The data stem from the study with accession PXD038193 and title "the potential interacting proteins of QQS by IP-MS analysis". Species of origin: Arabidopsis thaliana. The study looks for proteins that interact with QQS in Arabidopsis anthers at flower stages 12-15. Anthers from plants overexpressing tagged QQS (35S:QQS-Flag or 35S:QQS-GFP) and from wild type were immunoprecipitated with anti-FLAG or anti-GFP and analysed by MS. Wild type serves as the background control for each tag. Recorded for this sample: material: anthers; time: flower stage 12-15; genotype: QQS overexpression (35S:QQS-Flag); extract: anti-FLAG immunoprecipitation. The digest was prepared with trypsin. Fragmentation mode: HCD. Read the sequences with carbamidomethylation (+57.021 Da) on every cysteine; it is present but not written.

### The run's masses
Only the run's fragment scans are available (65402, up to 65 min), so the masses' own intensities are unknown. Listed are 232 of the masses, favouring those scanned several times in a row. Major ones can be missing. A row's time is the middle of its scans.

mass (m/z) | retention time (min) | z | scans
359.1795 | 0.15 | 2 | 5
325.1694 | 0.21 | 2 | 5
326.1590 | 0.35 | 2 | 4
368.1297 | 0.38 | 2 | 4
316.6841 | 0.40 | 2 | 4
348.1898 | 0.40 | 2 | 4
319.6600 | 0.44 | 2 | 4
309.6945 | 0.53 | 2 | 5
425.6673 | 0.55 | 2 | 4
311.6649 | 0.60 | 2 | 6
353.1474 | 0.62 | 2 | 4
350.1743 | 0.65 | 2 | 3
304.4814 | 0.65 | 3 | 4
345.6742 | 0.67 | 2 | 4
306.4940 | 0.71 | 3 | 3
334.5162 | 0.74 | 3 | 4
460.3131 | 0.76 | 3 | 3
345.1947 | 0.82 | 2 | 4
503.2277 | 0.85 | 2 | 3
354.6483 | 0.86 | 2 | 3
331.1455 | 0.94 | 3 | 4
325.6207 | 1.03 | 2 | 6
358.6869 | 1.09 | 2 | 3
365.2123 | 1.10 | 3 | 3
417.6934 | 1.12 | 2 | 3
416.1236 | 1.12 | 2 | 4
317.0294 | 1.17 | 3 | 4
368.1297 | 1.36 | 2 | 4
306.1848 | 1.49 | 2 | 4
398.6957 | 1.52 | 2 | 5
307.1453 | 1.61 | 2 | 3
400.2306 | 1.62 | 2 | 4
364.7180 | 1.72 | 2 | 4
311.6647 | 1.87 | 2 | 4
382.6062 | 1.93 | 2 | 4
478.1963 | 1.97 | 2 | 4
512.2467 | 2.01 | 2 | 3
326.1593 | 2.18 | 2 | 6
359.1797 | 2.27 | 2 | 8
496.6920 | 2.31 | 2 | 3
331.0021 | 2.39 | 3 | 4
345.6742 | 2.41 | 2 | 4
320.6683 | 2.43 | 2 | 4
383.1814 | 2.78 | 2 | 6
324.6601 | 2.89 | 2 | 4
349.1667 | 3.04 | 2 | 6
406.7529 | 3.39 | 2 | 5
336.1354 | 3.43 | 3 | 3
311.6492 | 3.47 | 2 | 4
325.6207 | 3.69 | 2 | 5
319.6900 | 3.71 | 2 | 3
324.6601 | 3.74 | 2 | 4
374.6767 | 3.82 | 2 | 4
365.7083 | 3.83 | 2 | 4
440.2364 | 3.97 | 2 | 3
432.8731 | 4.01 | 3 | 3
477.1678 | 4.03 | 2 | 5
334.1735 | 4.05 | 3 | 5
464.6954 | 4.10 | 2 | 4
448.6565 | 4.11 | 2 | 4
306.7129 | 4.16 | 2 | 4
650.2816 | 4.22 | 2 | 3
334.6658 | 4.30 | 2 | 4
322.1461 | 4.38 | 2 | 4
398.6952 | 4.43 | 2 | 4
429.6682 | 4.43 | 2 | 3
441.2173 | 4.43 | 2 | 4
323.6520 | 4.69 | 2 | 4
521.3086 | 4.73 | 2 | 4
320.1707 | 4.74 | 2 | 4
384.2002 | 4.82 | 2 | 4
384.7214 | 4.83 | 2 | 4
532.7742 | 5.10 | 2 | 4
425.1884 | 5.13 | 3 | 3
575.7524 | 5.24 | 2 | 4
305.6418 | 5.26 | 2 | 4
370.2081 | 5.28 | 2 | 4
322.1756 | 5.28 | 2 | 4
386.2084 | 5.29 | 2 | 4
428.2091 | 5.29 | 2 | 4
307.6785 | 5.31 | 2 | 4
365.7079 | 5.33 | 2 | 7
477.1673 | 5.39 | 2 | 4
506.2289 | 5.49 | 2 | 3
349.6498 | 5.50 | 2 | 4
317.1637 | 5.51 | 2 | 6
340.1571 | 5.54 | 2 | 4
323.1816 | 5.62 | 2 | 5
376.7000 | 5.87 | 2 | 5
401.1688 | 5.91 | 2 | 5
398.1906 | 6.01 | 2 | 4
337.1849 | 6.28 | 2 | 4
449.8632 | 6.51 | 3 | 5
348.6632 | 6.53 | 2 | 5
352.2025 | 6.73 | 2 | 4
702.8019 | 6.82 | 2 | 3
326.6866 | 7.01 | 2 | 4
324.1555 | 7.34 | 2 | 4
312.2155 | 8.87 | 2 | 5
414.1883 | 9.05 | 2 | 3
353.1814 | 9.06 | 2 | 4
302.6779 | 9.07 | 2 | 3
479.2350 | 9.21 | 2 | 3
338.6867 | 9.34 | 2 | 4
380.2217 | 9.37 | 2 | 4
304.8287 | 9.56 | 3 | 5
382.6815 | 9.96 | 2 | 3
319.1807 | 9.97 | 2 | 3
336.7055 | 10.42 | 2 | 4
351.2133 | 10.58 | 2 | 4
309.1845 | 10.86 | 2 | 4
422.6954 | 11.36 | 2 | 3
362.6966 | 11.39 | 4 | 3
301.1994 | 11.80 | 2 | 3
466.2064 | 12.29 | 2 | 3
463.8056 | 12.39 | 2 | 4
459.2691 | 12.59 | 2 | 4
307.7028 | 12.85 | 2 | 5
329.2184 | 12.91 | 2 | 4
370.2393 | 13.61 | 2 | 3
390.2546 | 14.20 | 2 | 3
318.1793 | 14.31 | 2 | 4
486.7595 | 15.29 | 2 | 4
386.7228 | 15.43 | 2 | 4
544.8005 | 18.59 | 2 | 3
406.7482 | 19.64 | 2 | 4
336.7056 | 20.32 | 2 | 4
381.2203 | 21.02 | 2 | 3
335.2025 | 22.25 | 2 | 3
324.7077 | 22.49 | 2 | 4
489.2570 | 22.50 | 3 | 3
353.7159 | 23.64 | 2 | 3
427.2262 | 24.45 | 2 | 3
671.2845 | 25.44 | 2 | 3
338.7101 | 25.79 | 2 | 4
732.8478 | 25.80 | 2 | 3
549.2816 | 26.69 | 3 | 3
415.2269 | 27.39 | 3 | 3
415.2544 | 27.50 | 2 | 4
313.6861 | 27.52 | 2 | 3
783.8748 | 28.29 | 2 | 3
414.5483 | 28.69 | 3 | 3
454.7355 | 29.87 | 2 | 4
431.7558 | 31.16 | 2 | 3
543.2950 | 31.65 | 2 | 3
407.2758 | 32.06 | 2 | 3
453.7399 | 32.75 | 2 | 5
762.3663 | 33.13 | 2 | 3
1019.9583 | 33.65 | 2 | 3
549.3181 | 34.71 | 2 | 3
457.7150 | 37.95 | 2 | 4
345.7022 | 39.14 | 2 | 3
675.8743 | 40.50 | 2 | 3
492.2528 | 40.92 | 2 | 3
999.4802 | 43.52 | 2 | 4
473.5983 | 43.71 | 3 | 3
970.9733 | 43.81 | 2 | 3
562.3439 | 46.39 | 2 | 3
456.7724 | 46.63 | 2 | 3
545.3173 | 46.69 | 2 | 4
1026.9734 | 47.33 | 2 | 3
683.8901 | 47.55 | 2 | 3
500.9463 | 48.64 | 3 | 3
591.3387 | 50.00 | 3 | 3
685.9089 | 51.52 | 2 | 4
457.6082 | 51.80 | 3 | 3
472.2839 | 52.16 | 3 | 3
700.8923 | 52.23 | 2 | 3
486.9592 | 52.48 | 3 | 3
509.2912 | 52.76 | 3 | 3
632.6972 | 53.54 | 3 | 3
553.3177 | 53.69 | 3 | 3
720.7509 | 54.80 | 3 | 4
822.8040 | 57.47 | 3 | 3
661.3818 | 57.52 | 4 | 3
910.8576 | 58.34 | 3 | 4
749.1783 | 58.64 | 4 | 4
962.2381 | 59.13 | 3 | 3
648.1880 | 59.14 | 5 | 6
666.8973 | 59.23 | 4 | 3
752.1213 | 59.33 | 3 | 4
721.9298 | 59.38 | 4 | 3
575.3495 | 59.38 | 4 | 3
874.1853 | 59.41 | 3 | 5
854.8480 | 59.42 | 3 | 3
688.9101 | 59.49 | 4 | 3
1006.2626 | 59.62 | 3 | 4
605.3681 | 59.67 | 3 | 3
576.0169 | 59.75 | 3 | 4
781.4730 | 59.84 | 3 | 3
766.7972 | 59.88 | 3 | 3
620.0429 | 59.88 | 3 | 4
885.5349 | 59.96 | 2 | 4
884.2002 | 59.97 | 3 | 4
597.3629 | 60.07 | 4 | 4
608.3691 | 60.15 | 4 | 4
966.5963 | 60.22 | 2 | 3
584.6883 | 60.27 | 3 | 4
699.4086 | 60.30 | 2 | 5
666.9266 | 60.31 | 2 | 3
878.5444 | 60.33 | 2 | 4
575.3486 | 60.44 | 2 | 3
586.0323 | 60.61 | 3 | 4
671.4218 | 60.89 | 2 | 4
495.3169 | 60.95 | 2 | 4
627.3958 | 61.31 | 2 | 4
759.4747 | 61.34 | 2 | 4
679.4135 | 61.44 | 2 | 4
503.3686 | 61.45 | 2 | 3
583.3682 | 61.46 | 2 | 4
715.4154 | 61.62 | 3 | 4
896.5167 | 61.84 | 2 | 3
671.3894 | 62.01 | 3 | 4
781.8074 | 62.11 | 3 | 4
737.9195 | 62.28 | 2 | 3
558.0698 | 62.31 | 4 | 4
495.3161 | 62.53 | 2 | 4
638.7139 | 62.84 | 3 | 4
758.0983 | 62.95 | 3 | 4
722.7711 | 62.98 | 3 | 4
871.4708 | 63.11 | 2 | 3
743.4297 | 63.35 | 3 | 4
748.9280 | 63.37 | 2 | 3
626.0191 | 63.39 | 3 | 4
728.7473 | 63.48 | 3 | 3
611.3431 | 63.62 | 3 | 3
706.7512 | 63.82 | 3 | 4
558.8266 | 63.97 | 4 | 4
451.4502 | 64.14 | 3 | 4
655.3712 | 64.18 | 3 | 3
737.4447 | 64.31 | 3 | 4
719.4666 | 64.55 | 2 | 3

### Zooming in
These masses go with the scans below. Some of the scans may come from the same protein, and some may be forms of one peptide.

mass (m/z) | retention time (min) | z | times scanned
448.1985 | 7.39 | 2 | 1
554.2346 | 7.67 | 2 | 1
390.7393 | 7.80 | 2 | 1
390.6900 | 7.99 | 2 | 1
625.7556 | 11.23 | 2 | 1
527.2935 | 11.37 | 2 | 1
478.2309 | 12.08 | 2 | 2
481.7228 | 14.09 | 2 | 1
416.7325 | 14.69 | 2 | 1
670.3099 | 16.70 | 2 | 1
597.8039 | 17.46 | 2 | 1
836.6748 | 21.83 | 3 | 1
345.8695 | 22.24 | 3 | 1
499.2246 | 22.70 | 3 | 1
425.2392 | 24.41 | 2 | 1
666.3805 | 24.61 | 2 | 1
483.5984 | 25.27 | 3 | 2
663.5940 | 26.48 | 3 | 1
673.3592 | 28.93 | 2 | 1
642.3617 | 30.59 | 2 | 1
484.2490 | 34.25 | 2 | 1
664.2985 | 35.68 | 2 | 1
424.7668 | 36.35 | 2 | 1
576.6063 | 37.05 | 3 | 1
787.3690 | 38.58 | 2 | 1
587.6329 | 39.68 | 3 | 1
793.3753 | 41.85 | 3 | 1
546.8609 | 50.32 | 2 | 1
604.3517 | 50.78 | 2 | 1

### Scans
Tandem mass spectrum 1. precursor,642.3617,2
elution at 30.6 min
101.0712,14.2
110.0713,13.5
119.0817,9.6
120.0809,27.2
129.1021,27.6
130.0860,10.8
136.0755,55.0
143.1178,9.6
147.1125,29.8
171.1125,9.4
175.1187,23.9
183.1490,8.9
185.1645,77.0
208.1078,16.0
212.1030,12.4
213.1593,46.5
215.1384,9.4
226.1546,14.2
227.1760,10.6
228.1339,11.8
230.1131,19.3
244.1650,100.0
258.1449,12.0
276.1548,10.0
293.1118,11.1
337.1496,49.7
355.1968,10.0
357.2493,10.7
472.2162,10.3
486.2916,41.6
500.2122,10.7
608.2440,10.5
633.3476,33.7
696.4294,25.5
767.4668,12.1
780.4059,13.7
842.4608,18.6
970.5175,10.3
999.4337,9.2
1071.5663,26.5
Leading candidate: VLTQENIEIPK, very high
Source protein: Fructose-1,6-bisphosphatase 1, chloroplastic (CFBP1, P25851)
Labelled peaks:
101.0712	imm Q
129.1021	y1-18
130.0860	y1-17
147.1125	y1
185.1645	a2
212.1030	internal-TQ-18
213.1593	b2
215.1384	internal-LT
226.1546	y2-18
228.1339	internal-NI
230.1131	internal-TQ
244.1650	y2
357.2493	y3
486.2916	y4
842.4608	y7
970.5175	y8
1071.5663	y9

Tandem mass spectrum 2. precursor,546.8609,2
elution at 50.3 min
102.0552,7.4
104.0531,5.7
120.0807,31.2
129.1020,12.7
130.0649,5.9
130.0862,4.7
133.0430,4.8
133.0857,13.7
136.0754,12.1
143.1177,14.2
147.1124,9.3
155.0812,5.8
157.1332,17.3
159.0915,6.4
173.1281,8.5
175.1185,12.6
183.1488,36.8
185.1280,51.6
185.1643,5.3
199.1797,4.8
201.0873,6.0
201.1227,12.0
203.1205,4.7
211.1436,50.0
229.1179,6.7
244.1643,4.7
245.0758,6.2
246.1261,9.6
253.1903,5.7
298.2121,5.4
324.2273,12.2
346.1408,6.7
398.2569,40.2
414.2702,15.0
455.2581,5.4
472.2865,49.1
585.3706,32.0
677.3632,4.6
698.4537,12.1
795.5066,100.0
Leading candidate: LAIPIIPTVR, very high
Source protein: hypothetical protein (At3g04470, A0A384KM82)
Labelled peaks:
157.1332	a2
173.1281	internal-TV-28
175.1185	y1
183.1488	internal-IP-28
185.1280	b2
201.1227	internal-TV
211.1436	internal-IP
298.2121	b3
324.2273	internal-IPI
398.2569	y7^2
455.2581	y4-17
472.2865	y4
585.3706	y5
698.4537	y6
795.5066	y7

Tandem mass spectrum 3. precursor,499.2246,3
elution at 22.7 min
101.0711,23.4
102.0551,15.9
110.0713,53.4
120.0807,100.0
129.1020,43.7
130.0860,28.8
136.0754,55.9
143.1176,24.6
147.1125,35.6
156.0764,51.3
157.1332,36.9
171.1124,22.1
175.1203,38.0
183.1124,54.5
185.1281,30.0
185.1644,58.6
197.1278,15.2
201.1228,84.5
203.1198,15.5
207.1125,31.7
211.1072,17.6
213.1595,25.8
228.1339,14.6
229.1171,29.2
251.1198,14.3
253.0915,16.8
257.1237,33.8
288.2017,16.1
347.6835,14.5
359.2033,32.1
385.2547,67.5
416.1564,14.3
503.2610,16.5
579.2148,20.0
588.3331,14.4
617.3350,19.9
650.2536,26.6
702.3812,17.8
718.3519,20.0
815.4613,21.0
Leading candidate: HDYYAAGSQFVTH, very high
Source protein: Arogenate dehydrogenase 2, chloroplastic (TYRAAT2, Q9LMR3)
Labelled peaks:
101.0711	imm Q
110.0713	imm H
120.0807	imm F
136.0754	imm Y
156.0764	y1
253.0915	b2
257.1237	y2
416.1564	b3
503.2610	y4
579.2148	b4
650.2536	b5
718.3519	y6

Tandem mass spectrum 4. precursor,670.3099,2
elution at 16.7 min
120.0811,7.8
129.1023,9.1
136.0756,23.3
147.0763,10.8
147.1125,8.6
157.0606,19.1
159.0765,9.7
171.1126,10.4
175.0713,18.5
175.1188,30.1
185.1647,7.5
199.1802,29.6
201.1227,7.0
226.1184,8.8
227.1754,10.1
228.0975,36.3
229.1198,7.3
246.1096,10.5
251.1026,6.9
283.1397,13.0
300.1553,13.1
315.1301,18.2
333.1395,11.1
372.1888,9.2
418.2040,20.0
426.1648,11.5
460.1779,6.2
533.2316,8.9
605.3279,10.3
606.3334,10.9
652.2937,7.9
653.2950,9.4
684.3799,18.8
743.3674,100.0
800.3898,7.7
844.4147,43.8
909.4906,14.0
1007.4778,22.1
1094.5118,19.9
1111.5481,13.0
Leading candidate: SSASYTPLDQDR, very high
Source protein: F18B13.11 protein (F19K16.1, Q9S7T4)
Labelled peaks:
136.0756	imm Y
147.0763	a2
157.0606	b2-18
159.0765	internal-SA
175.0713	b2
175.1188	y1
201.1227	internal-LD-28
228.0975	b3-18
229.1198	internal-LD
246.1096	b3
251.1026	internal-SY
315.1301	b4-18
333.1395	b4
372.1888	y6^2
418.2040	y3
533.2316	y4
743.3674	y6
844.4147	y7
1007.4778	y8
1094.5118	y9

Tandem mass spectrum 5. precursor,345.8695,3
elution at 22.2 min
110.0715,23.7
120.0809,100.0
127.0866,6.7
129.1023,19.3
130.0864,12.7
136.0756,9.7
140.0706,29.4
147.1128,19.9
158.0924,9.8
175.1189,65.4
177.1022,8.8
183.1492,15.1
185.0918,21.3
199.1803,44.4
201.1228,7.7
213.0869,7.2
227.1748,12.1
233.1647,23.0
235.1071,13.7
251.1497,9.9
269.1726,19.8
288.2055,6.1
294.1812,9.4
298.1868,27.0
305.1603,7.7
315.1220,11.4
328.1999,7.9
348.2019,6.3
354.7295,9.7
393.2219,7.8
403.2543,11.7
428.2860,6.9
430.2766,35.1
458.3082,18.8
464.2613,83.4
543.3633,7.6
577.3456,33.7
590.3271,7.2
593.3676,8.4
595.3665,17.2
Leading candidate: ETPLHLAVR, very high
Source protein: hypothetical protein (At3g04470, A0A384KM82)
Labelled peaks:
110.0715	imm H
158.0924	y1-17
175.1189	y1
213.0869	b2-18
269.1726	y7^3
298.1868	y5^2
328.1999	y3-17
348.2019	internal-PLH
354.7295	y6^2
403.2543	y7^2
458.3082	y4
595.3665	y5

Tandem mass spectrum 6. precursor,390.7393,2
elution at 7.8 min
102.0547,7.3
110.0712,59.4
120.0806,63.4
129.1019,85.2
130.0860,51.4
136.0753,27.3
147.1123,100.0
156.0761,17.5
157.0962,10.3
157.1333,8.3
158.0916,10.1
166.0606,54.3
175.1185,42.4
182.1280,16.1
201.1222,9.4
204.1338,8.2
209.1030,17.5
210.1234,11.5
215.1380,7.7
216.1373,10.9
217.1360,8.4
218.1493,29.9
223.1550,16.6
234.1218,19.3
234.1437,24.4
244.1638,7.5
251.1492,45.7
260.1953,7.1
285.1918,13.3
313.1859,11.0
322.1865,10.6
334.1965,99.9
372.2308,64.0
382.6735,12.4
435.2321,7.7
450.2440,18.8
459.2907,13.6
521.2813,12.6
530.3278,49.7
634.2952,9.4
Leading candidate: IHAAGIAK, very high
Source protein: 26S proteasome regulatory subunit 10B homolog A (RPT4A, Q9SEI3)
Labelled peaks:
110.0712	imm H
129.1019	y1-18
130.0860	y1-17
147.1123	y1
201.1222	y2-17
209.1030	internal-HA
218.1493	y2
223.1550	a2
251.1492	b2
313.1859	internal-AAGI
322.1865	b3
334.1965	y7^2
450.2440	b5
459.2907	y5
530.3278	y6

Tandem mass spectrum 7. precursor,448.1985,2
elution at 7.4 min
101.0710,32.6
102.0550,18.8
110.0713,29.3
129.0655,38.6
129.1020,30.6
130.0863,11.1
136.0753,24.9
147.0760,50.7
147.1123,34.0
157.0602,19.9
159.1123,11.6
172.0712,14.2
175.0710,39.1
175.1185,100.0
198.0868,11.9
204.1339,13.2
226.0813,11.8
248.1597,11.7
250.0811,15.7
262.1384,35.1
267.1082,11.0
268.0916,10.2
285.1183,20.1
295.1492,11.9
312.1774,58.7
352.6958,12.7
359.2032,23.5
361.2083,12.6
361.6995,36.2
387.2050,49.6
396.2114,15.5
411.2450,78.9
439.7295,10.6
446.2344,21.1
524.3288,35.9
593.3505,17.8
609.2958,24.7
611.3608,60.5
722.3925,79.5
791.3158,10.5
Leading candidate: NGDYSPSR, very high
Source protein: 26S proteasome non-ATPase regulatory subunit 4 homolog (RPN10, P55034)
Labelled peaks:
136.0753	imm Y
172.0712	b2
175.1185	y1
359.2032	y3
446.2344	y4
609.2958	y5

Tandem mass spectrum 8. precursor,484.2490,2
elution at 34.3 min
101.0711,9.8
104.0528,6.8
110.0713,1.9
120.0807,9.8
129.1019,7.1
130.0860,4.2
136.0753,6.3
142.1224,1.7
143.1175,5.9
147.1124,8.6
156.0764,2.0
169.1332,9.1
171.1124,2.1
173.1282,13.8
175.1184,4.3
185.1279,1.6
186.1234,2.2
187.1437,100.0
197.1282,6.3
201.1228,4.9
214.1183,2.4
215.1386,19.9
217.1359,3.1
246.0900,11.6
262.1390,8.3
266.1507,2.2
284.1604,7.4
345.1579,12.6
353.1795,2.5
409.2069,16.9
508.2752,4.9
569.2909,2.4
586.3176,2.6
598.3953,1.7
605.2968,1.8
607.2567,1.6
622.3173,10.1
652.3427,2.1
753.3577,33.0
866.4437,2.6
Leading candidate: TLMNVFDK, very high
Source protein: Gamma carbonic anhydrase 2, mitochondrial (GAMMACA2, Q9C6B3) (or a close relative)
Labelled peaks:
104.0528	imm M
120.0807	imm F
129.1019	y1-18
130.0860	y1-17
147.1124	y1
186.1234	internal-NV-28
187.1437	a2
197.1282	b2-18
214.1183	internal-NV
215.1386	b2
246.0900	internal-MN
262.1390	y2
345.1579	internal-MNV
409.2069	y3
508.2752	y4
605.2968	y5-17
622.3173	y5
753.3577	y6
866.4437	y7

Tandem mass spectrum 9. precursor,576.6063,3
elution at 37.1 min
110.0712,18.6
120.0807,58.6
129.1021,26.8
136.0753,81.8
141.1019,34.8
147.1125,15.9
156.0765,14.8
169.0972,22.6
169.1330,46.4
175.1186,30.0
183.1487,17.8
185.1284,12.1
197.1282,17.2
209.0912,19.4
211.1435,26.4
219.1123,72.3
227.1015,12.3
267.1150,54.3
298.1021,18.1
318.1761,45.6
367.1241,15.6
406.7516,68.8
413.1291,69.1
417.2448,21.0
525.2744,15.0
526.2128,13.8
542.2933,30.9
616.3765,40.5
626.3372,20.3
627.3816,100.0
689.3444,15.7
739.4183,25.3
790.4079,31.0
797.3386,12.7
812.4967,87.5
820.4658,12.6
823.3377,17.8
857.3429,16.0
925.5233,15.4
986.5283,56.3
Leading candidate: YMEDYTSVITNHVR, high
Source protein: Histone acetyltransferase type B catalytic subunit (HAG2, Q9FJT8)
Labelled peaks:
110.0712	imm H
136.0753	imm Y
175.1186	y1
267.1150	a2
626.3372	y5
739.4183	y6
820.4658	y7-18
925.5233	y8

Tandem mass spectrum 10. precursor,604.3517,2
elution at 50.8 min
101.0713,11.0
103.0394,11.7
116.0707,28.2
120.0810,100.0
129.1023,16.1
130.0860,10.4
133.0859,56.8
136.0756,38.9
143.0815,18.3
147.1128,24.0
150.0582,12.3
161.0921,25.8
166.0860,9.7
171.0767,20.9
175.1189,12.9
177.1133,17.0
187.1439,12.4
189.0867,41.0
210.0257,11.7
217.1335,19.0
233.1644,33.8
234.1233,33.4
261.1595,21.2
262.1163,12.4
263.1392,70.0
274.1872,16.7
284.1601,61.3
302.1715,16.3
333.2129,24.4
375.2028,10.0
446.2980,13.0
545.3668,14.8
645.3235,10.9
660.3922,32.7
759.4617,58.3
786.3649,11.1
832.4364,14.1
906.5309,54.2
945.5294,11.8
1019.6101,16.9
Leading candidate: STLFVDVLSVK, very high
Source protein: Arogenate dehydrogenase 2, chloroplastic (TYRAAT2, Q9LMR3) (or a close relative)
Labelled peaks:
120.0810	imm F
129.1023	y1-18
130.0860	y1-17
147.1128	y1
161.0921	a2
171.0767	b2-18
189.0867	b2
233.1644	internal-LF-28
261.1595	internal-LF
284.1601	b3-18
302.1715	b3
333.2129	y3
446.2980	y4
545.3668	y5
645.3235	b6-18
660.3922	y6
759.4617	y7
906.5309	y8
1019.6101	y9

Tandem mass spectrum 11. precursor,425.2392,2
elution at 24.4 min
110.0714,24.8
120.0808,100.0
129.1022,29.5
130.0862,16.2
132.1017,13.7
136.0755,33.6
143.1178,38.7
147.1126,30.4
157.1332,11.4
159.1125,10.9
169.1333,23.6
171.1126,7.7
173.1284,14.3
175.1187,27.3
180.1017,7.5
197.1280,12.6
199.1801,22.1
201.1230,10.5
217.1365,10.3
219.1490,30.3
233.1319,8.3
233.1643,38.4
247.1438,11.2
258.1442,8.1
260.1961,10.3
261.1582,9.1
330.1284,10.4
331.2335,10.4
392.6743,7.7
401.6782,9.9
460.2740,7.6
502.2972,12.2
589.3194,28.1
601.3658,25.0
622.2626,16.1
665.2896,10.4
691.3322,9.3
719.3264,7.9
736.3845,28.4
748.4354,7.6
Leading candidate: LFEEALK, very high
Source protein: Peroxisomal acyl-coenzyme A oxidase 1 (ACX1, O65202) (or a close relative)
Labelled peaks:
120.0808	imm F
129.1022	y1-18
130.0862	y1-17
147.1126	y1
233.1643	a2
260.1961	y2
261.1582	b2
330.1284	internal-EEA
331.2335	y3
460.2740	y4
589.3194	y5
736.3845	y6

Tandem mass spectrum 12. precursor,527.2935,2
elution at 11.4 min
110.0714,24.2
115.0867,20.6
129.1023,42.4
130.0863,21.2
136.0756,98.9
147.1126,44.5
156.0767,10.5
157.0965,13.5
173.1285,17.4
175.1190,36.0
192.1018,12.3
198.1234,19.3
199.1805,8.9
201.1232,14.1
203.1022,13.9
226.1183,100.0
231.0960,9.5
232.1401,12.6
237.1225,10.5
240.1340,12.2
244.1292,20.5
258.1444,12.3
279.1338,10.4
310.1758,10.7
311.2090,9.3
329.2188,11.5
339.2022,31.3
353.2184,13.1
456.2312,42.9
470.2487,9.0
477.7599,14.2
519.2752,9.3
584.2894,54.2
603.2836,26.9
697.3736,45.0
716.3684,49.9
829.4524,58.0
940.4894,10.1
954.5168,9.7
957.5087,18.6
Leading candidate: VGSLLQGSHR, very high
Source protein: Gamma carbonic anhydrase 2, mitochondrial (GAMMACA2, Q9C6B3)
Labelled peaks:
110.0714	imm H
129.1023	a2
157.0965	b2
173.1285	internal-SL-28
175.1190	y1
201.1232	internal-SL
226.1183	b3-18
240.1340	internal-GSL-18
244.1292	b3
258.1444	internal-GSL
339.2022	b4-18
456.2312	y4
477.7599	y9^2
584.2894	y5
697.3736	y6
954.5168	y9

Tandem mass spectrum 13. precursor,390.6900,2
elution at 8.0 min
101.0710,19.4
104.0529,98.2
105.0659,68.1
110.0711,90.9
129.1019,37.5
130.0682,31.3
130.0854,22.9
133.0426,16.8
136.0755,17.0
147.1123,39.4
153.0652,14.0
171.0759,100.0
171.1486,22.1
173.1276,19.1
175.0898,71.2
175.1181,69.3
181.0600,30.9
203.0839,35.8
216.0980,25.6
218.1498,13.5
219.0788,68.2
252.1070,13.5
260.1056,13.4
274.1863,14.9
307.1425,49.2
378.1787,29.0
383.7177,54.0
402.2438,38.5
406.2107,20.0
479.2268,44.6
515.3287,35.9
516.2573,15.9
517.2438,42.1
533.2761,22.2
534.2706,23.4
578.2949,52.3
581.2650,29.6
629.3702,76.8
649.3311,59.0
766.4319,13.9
Leading candidate: MAVTCAK, very high
Source protein: Peroxisomal acyl-coenzyme A oxidase 1 (ACX1, O65202)
Labelled peaks:
104.0529	imm M
129.1019	y1-18
130.0854	y1-17
133.0426	imm C(cam)
147.1123	y1
175.0898	a2
203.0839	b2
218.1498	y2
378.1787	y3
479.2268	y4
578.2949	y5
649.3311	y6

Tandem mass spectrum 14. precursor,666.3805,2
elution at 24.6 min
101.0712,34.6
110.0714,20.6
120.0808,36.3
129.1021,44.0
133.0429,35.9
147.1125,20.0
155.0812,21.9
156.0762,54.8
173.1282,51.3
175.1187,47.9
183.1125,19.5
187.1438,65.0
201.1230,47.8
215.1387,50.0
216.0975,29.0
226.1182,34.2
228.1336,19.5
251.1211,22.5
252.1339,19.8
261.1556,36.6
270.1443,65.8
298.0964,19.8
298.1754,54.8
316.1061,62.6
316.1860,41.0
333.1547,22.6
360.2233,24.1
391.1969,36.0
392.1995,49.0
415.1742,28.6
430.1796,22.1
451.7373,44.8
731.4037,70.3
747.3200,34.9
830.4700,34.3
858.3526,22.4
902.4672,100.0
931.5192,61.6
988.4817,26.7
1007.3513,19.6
Leading candidate: LSSITVGQSVVNK, very high
Source protein: F18B13.11 protein (F19K16.1, Q9S7T4)
Labelled peaks:
101.0712	imm Q
129.1021	y1-18
147.1125	y1
173.1282	a2
183.1125	b2-18
201.1230	b2
261.1556	y2
270.1443	b3-18
360.2233	y3
731.4037	y7
830.4700	y8
931.5192	y9

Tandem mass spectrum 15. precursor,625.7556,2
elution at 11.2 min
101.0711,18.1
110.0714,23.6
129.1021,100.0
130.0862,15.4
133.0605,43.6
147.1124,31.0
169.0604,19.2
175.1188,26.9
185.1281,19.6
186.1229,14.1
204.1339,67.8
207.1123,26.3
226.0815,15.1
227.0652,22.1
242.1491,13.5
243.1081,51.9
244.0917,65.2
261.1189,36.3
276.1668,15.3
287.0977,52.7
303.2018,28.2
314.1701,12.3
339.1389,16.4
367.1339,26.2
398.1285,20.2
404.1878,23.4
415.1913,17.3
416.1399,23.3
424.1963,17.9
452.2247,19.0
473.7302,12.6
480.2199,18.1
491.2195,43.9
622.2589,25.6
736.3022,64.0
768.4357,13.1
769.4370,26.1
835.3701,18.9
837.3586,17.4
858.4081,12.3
Leading candidate: (ac)-SGGGDVNMSGGDR, very high
Source protein: Cold shock domain-containing protein 4 (CSP4, Q38896)
Labelled peaks:
169.0604	b2-18
175.1188	y1
226.0815	b3-18
244.0917	b3
287.0977	internal-GGGD
398.1285	b5-18
404.1878	y4
416.1399	b5
491.2195	y5
622.2589	y6
736.3022	y7
835.3701	y8

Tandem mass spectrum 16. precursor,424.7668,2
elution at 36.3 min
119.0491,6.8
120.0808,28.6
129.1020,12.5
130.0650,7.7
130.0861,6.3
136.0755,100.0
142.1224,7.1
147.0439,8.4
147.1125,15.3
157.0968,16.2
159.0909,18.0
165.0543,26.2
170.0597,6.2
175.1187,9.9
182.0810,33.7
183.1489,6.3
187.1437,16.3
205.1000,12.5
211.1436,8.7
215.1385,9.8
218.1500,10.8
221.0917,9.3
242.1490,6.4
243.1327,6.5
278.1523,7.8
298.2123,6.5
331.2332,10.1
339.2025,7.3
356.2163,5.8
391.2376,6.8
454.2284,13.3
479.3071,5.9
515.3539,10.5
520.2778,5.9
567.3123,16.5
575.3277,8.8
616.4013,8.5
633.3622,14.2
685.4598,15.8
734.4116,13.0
Leading candidate: YGLALLAK, very high
Source protein: Tetratricopeptide SHNi-TPR domain-containing protein (At4g37210, A0A654FW96)
Labelled peaks:
129.1020	y1-18
130.0861	y1-17
136.0755	imm Y
147.1125	y1
218.1500	y2
221.0917	b2
242.1490	internal-GLA
298.2123	internal-LAL
331.2332	y3
515.3539	y5
685.4598	y7

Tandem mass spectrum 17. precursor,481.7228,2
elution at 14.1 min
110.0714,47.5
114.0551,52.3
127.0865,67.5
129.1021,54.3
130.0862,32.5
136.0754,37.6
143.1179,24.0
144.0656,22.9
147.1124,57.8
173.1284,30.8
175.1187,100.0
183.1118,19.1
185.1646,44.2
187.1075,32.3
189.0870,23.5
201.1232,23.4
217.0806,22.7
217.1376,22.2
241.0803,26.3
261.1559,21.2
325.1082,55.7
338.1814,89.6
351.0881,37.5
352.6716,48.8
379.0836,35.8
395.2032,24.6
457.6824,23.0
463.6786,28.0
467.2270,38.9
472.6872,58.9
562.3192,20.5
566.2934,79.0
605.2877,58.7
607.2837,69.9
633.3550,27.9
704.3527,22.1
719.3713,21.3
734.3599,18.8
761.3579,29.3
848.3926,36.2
Leading candidate: (ac)-TDVDESVR, high
Source protein: 26S proteasome regulatory subunit 10B homolog A (RPT4A, Q9SEI3)
Labelled peaks:
144.0656	b1
175.1187	y1
241.0803	b2-18
605.2877	y5
704.3527	y6

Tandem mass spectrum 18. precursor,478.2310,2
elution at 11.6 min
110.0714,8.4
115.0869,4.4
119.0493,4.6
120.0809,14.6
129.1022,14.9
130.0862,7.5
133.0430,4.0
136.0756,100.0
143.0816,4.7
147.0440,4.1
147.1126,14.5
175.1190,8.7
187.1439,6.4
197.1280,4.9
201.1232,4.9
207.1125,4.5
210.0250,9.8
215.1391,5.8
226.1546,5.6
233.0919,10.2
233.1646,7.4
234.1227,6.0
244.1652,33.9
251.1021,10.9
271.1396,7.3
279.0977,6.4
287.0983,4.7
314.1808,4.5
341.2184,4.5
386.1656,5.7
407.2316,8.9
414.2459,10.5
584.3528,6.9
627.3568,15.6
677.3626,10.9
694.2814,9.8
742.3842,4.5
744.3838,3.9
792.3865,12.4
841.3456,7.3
Leading candidate: YDGNVYPK, very high
Source protein: Peroxisomal acyl-coenzyme A oxidase 1 (ACX1, O65202) (or a close relative)
Labelled peaks:
129.1022	y1-18
130.0862	y1-17
136.0756	imm Y
147.1126	y1
226.1546	y2-18
244.1652	y2
251.1021	a2
271.1396	internal-GNV
279.0977	b2
287.0983	internal-DGN
386.1656	internal-DGNV
407.2316	y3
677.3626	y6
694.2814	b6-18
792.3865	y7

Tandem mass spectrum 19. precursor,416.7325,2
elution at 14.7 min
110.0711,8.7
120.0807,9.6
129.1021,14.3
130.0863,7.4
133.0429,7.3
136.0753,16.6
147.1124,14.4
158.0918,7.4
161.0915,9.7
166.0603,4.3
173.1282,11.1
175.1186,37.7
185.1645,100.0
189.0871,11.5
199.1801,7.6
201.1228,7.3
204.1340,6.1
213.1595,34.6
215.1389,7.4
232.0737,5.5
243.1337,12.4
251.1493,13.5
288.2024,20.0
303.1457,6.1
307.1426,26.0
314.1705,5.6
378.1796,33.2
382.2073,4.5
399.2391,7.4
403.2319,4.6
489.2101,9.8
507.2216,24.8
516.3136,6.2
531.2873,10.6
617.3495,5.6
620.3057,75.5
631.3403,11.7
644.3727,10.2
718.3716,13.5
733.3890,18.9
Leading candidate: TSIENLR, high
Source protein: F18B13.11 protein (F19K16.1, Q9S7T4)
Labelled peaks:
158.0918	y1-17
161.0915	a2
175.1186	y1
189.0871	b2
288.2024	y2
531.2873	y4
644.3727	y5
Probable second peptide in the scan: LSDLVER/2 at m/z 416.23, with b2 201.1228, y3 403.2319, y4 516.3136, y5 631.3403, y6 718.3716

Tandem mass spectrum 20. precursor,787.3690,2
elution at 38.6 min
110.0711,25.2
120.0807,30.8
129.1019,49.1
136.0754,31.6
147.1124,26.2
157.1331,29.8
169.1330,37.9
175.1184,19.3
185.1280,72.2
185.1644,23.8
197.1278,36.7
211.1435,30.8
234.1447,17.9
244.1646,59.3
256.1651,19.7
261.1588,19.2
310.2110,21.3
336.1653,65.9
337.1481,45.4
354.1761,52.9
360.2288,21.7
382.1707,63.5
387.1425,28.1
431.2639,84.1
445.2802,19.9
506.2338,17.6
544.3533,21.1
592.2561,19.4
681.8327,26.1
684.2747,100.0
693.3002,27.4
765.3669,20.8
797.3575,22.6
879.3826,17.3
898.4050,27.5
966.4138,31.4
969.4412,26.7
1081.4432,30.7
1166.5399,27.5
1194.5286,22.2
Leading candidate: LAASDFATLPEAHAC, very high
Source protein: Peroxisomal acyl-coenzyme A oxidase 1 (ACX1, O65202)
Labelled peaks:
110.0711	imm H
120.0807	imm F
157.1331	a2
185.1280	b2
256.1651	b3
387.1425	y3
506.2338	internal-PEAHA
684.2747	y6
797.3575	y7
898.4050	y8
969.4412	y9

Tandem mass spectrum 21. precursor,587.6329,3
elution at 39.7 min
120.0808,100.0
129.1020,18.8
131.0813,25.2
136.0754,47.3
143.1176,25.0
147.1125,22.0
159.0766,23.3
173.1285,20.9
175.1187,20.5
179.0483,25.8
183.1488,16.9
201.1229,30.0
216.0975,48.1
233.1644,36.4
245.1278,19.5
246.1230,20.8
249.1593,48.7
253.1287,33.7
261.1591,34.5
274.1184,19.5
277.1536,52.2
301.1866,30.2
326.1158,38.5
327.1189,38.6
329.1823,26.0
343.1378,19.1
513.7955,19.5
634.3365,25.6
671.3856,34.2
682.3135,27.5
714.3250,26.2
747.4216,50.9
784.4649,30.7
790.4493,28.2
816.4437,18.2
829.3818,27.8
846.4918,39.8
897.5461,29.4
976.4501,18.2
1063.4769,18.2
Leading candidate: TQSNPENTVGILTMAGK, low
Source protein: 26S proteasome non-ATPase regulatory subunit 4 homolog (RPN10, P55034), if the peptide is right
Labelled peaks:
129.1020	y1-18
147.1125	y1
245.1278	y5-18^2
790.4493	y8
Probable second peptide in the scan: SAGLVLSALSEK/2 at m/z 587.84, with b2 159.0766, b3 216.0975, b4 329.1823, y6 634.3365, y7 747.4216, y8 846.4918

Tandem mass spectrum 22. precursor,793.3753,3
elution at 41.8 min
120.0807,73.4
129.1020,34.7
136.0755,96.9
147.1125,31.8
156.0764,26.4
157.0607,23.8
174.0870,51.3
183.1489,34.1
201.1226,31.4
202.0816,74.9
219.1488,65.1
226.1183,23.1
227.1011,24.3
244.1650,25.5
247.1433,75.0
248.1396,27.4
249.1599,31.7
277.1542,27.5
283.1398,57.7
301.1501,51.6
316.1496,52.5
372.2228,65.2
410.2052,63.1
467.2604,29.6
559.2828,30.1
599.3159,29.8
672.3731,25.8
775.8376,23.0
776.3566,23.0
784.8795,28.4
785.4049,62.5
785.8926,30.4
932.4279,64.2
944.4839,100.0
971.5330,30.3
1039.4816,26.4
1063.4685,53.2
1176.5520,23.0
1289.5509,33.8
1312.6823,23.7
Leading candidate: NSVSLDIVNFGEDDDEEKPQK, high
Source protein: 26S proteasome non-ATPase regulatory subunit 4 homolog (RPN10, P55034)
Labelled peaks:
120.0807	imm F
129.1020	y1-18
147.1125	y1
174.0870	a2
202.0816	b2
283.1398	b3-18
301.1501	b3
316.1496	internal-SLD
372.2228	y3
775.8376	y13^2
1039.4816	y18^2
1289.5509	y11

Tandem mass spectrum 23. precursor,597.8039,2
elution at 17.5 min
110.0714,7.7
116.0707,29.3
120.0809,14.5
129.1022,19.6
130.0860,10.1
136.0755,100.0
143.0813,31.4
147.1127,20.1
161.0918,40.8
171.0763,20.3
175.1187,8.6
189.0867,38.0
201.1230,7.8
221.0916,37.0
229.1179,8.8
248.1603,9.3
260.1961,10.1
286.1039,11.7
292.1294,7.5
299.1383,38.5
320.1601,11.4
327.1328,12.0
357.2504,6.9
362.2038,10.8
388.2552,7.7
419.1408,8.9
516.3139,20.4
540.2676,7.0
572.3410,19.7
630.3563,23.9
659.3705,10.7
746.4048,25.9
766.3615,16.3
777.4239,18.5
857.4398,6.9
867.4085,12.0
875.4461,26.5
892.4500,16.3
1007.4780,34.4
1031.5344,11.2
Leading candidate: YGVESSPINTK, very high
Source protein: Arogenate dehydrogenase 2, chloroplastic (TYRAAT2, Q9LMR3)
Labelled peaks:
129.1022	y1-18
130.0860	y1-17
136.0755	imm Y
147.1127	y1
221.0916	b2
248.1603	y2
320.1601	b3
362.2038	y3
572.3410	y5
659.3705	y6
746.4048	y7
857.4398	y8-18
875.4461	y8
1031.5344	y10

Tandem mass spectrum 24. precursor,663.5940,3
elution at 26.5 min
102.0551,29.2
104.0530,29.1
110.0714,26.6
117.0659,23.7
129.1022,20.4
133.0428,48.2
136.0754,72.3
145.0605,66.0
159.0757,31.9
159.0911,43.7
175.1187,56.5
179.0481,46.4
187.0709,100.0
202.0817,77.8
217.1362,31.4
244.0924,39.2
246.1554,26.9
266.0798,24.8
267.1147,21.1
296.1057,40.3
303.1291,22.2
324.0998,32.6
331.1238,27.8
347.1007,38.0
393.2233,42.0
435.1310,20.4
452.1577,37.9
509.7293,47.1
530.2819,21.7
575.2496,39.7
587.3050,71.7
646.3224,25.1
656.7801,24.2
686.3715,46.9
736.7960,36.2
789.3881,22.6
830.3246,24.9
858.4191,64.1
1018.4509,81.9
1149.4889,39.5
Leading candidate: SGGEGECYMCGDVGHFAR, very high
Source protein: Cold shock domain-containing protein 3 (CSP3, Q94C69)
Labelled peaks:
102.0551	imm E
104.0530	imm M
110.0714	imm H
117.0659	a2
133.0428	imm C(cam)
136.0754	imm Y
145.0605	b2
159.0757	internal-GE-28
175.1187	y1
187.0709	internal-GE
202.0817	b3
244.0924	internal-GGE
246.1554	y2
296.1057	internal-CY-28
303.1291	a4
324.0998	internal-CY
331.1238	b4
347.1007	internal-GEC
393.2233	y3
509.7293	y9^2
530.2819	y4
575.2496	y10^2
587.3050	y5
656.7801	y11^2
686.3715	y6
736.7960	y12^2
858.4191	y8
1018.4509	y9
1149.4889	y10

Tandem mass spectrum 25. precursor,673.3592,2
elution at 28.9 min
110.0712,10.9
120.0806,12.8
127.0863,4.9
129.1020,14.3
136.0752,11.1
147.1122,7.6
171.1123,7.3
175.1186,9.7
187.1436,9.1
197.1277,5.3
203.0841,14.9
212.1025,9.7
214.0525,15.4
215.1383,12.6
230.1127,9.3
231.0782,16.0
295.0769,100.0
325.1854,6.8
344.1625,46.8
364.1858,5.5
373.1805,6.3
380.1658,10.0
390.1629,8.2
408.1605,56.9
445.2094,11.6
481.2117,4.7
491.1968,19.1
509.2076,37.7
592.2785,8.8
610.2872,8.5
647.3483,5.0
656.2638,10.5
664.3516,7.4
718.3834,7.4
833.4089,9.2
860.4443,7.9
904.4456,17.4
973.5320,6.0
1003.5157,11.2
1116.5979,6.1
Leading candidate: QTIVADASNALSR, very high
Source protein: Peroxisomal acyl-coenzyme A oxidase 1 (ACX1, O65202)
Labelled peaks:
175.1186	y1
212.1025	b2-18
230.1127	b2
325.1854	b3-18
647.3483	y6
664.3516	precursor-18^2
718.3834	y7
833.4089	y8
904.4456	y9
1003.5157	y10
1116.5979	y11

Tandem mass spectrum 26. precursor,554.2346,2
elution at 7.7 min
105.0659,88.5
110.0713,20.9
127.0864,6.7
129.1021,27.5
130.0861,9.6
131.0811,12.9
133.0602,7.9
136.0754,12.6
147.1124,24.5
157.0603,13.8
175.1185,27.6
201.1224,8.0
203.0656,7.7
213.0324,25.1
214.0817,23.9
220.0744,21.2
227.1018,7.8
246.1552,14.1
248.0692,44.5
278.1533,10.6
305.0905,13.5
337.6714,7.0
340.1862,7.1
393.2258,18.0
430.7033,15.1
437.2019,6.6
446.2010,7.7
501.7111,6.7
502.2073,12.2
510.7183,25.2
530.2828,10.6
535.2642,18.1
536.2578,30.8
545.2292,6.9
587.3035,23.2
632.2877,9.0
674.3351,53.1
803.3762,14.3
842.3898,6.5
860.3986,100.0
Leading candidate: SCGESGHFAR, very high
Source protein: Cold shock domain-containing protein 4 (CSP4, Q38896) (or a close relative)
Labelled peaks:
110.0713	imm H
175.1185	y1
220.0744	a2
246.1552	y2
248.0692	b2
305.0905	b3
337.6714	y6^2
393.2258	y3
430.7033	y8^2
501.7111	y9-18^2
502.2073	y9-17^2
510.7183	y9^2
530.2828	y4
545.2292	precursor-18^2
587.3035	y5
674.3351	y6
803.3762	y7
842.3898	y8-18
860.3986	y8

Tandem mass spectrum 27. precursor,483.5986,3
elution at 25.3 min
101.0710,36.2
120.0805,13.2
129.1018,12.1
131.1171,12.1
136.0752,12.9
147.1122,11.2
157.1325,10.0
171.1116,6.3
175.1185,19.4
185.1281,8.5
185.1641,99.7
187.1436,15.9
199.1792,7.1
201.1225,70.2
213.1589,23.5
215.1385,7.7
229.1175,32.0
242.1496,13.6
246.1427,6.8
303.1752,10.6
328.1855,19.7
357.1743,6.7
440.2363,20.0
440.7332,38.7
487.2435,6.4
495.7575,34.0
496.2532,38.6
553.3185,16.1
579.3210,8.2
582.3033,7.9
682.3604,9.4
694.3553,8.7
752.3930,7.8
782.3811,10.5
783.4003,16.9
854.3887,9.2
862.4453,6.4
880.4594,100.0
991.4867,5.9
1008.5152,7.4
Leading candidate: VLDIQPTEIHQR, very high
Source protein: Fructose-1,6-bisphosphatase 1, chloroplastic (CFBP1, P25851)
Labelled peaks:
101.0710	imm Q
175.1185	y1
185.1641	a2
201.1225	internal-LD-28
213.1589	b2
229.1175	internal-LD
242.1496	internal-IQ
303.1752	y2
328.1855	b3
357.1743	internal-DIQ
440.2363	y3
440.7332	y7^2
495.7575	y8-18^2
496.2532	y8-17^2
553.3185	y4
682.3604	y5
783.4003	y6
862.4453	y7-18
880.4594	y7
991.4867	y8-17
1008.5152	y8

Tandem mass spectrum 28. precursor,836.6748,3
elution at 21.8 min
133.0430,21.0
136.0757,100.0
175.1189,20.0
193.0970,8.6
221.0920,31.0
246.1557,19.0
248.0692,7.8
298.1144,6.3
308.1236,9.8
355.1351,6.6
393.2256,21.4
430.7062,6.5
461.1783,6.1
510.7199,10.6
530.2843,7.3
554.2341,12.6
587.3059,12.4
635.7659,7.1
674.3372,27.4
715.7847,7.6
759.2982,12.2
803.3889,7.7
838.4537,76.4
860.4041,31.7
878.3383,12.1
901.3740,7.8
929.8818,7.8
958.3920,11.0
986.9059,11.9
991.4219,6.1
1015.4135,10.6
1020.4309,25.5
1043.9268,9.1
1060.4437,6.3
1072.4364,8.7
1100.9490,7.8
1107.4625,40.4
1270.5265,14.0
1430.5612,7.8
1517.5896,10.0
Relative to scan 26, the neutral mass is about 1400.55 Da heavier. The peaks in common include scan 26's y2, y3, y4, y5, y6, y8, y8^2 and y9^2.
Leading candidate: YGSGGGGGGGGGGLSCYSCGESGHFAR, very high
Source protein: Cold shock domain-containing protein 4 (CSP4, Q38896)
Labelled peaks:
133.0430	imm C(cam)
136.0757	imm Y
175.1189	y1
193.0970	a2
221.0920	b2
246.1557	y2
248.0692	internal-SC
308.1236	b3
393.2256	y3
430.7062	y8^2
461.1783	b6-18
510.7199	y9^2
530.2843	y4
554.2341	y10^2
587.3059	y5
635.7659	y11^2
674.3372	y6
715.7847	y12^2
759.2982	y13^2
860.4041	y8
878.3383	b13
901.3740	y17^2
929.8818	y18^2
958.3920	y19^2
986.9059	y20^2
991.4219	b14
1015.4135	y21^2
1020.4309	y9
1043.9268	y22^2
1060.4437	b15-18
1072.4364	y23^2
1100.9490	y24^2
1107.4625	y10
1270.5265	y11
1430.5612	y12
1517.5896	y13

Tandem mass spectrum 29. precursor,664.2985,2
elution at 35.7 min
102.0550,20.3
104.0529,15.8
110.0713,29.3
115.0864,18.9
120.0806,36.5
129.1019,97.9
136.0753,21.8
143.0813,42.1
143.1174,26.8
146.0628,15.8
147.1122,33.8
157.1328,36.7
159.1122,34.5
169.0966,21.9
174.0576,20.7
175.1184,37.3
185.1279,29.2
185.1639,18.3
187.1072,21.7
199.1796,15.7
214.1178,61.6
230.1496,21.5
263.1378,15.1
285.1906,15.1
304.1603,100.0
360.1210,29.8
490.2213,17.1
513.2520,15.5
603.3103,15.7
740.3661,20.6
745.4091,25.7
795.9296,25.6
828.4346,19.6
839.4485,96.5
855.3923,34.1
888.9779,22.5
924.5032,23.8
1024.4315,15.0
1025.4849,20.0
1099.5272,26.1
Leading candidate: (ac)-MEGIDHLADER, very high
Source protein: Peroxisomal acyl-coenzyme A oxidase 1 (ACX1, O65202)
Labelled peaks:
102.0550	imm E
104.0529	imm M
110.0713	imm H
146.0628	a1
174.0576	b1
175.1184	y1
304.1603	y2
360.1210	b3
490.2213	y4
513.2520	y9^2
603.3103	y5
740.3661	y6
855.3923	y7
1024.4315	b9

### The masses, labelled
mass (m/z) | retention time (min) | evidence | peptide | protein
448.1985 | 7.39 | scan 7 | NGDYSPSR | RPN10
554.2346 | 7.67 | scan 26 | SCGESGHFAR | CSP4 (or a close relative)
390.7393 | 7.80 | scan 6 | IHAAGIAK | RPT4A
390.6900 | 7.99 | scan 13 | MAVTCAK | ACX1
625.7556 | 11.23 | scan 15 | (ac)-SGGGDVNMSGGDR | CSP4
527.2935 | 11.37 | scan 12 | VGSLLQGSHR | GAMMACA2
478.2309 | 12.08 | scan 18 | YDGNVYPK | ACX1 (or a close relative)
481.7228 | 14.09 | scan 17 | (ac)-TDVDESVR | RPT4A
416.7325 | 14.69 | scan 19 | TSIENLR | F19K16.1
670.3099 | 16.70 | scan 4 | SSASYTPLDQDR | F19K16.1
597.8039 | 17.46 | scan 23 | YGVESSPINTK | TYRAAT2
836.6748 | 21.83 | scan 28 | YGSGGGGGGGGGGLSCYSCGESGHFAR | CSP4
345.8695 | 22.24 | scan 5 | ETPLHLAVR | hypothetical protein (A0A384KM82)
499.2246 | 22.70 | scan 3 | HDYYAAGSQFVTH | TYRAAT2
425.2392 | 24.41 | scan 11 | LFEEALK | ACX1 (or a close relative)
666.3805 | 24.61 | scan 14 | LSSITVGQSVVNK | F19K16.1
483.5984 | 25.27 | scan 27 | VLDIQPTEIHQR | CFBP1
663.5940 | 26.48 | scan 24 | SGGEGECYMCGDVGHFAR | CSP3
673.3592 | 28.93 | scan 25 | QTIVADASNALSR | ACX1
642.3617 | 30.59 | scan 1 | VLTQENIEIPK | CFBP1
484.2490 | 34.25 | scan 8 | TLMNVFDK | GAMMACA2 (or a close relative)
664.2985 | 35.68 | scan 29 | (ac)-MEGIDHLADER | ACX1
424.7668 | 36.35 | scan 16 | YGLALLAK | Tetratricopeptide SHNi-TPR domain-containing protein (A0A654FW96)
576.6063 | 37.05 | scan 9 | YMEDYTSVITNHVR | HAG2
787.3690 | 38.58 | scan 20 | LAASDFATLPEAHAC | ACX1
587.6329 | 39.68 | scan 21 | TQSNPENTVGILTMAGK (uncertain) | RPN10, if the peptide is right
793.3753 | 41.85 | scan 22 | NSVSLDIVNFGEDDDEEKPQK | RPN10
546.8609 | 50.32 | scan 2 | LAIPIIPTVR | hypothetical protein (A0A384KM82)
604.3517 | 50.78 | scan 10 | STLFVDVLSVK | TYRAAT2 (or a close relative)

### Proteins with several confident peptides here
- Scans 1 and 27: 2 peptides of Fructose-1,6-bisphosphatase 1, chloroplastic (CFBP1, P25851). These scans cover residues 279-289 and 387-398 of its 417 residues.
- Scans 2 and 5: 2 peptides of hypothetical protein (At3g04470, A0A384KM82). These scans cover residues 69-77 and 514-523 of its 640 residues.
- Scans 3, 10 and 23: 3 peptides of Arogenate dehydrogenase 2, chloroplastic (TYRAAT2, Q9LMR3). These scans cover residues 142-152, 229-241 and 250-260 of its 358 residues. 1 of the peptides could also come from a close relative.
- Scans 4, 14 and 19: 3 peptides of F18B13.11 protein (F19K16.1, Q9S7T4). These scans cover residues 124-135 and 269-288 of its 1076 residues.
- Scans 6 and 17: 2 peptides of 26S proteasome regulatory subunit 10B homolog A (RPT4A, Q9SEI3). These scans cover residues 2-9 and 321-328 of its 399 residues.
- Scans 7 and 22: 2 peptides of 26S proteasome non-ATPase regulatory subunit 4 homolog (RPN10, P55034). These scans cover residues 18-25 and 135-155 of its 386 residues. Scan 21 may belong here too.
- Scans 8 and 12: 2 peptides of Gamma carbonic anhydrase 2, mitochondrial (GAMMACA2, Q9C6B3). These scans cover residues 25-34 and 44-51 of its 278 residues. 1 of the peptides could also come from a close relative.
- Scans 11, 13, 18, 20, 25 and 29: 6 peptides of Peroxisomal acyl-coenzyme A oxidase 1 (ACX1, O65202). These scans cover residues 1-11, 286-298, 362-376, 494-500 and 621-635 of its 664 residues. 2 of the peptides could also come from a close relative.
- Scans 15, 26 and 28: 3 peptides of Cold shock domain-containing protein 4 (CSP4, Q38896). These scans cover residues 2-14 and 167-193 of its 201 residues. 1 of the peptides could also come from a close relative.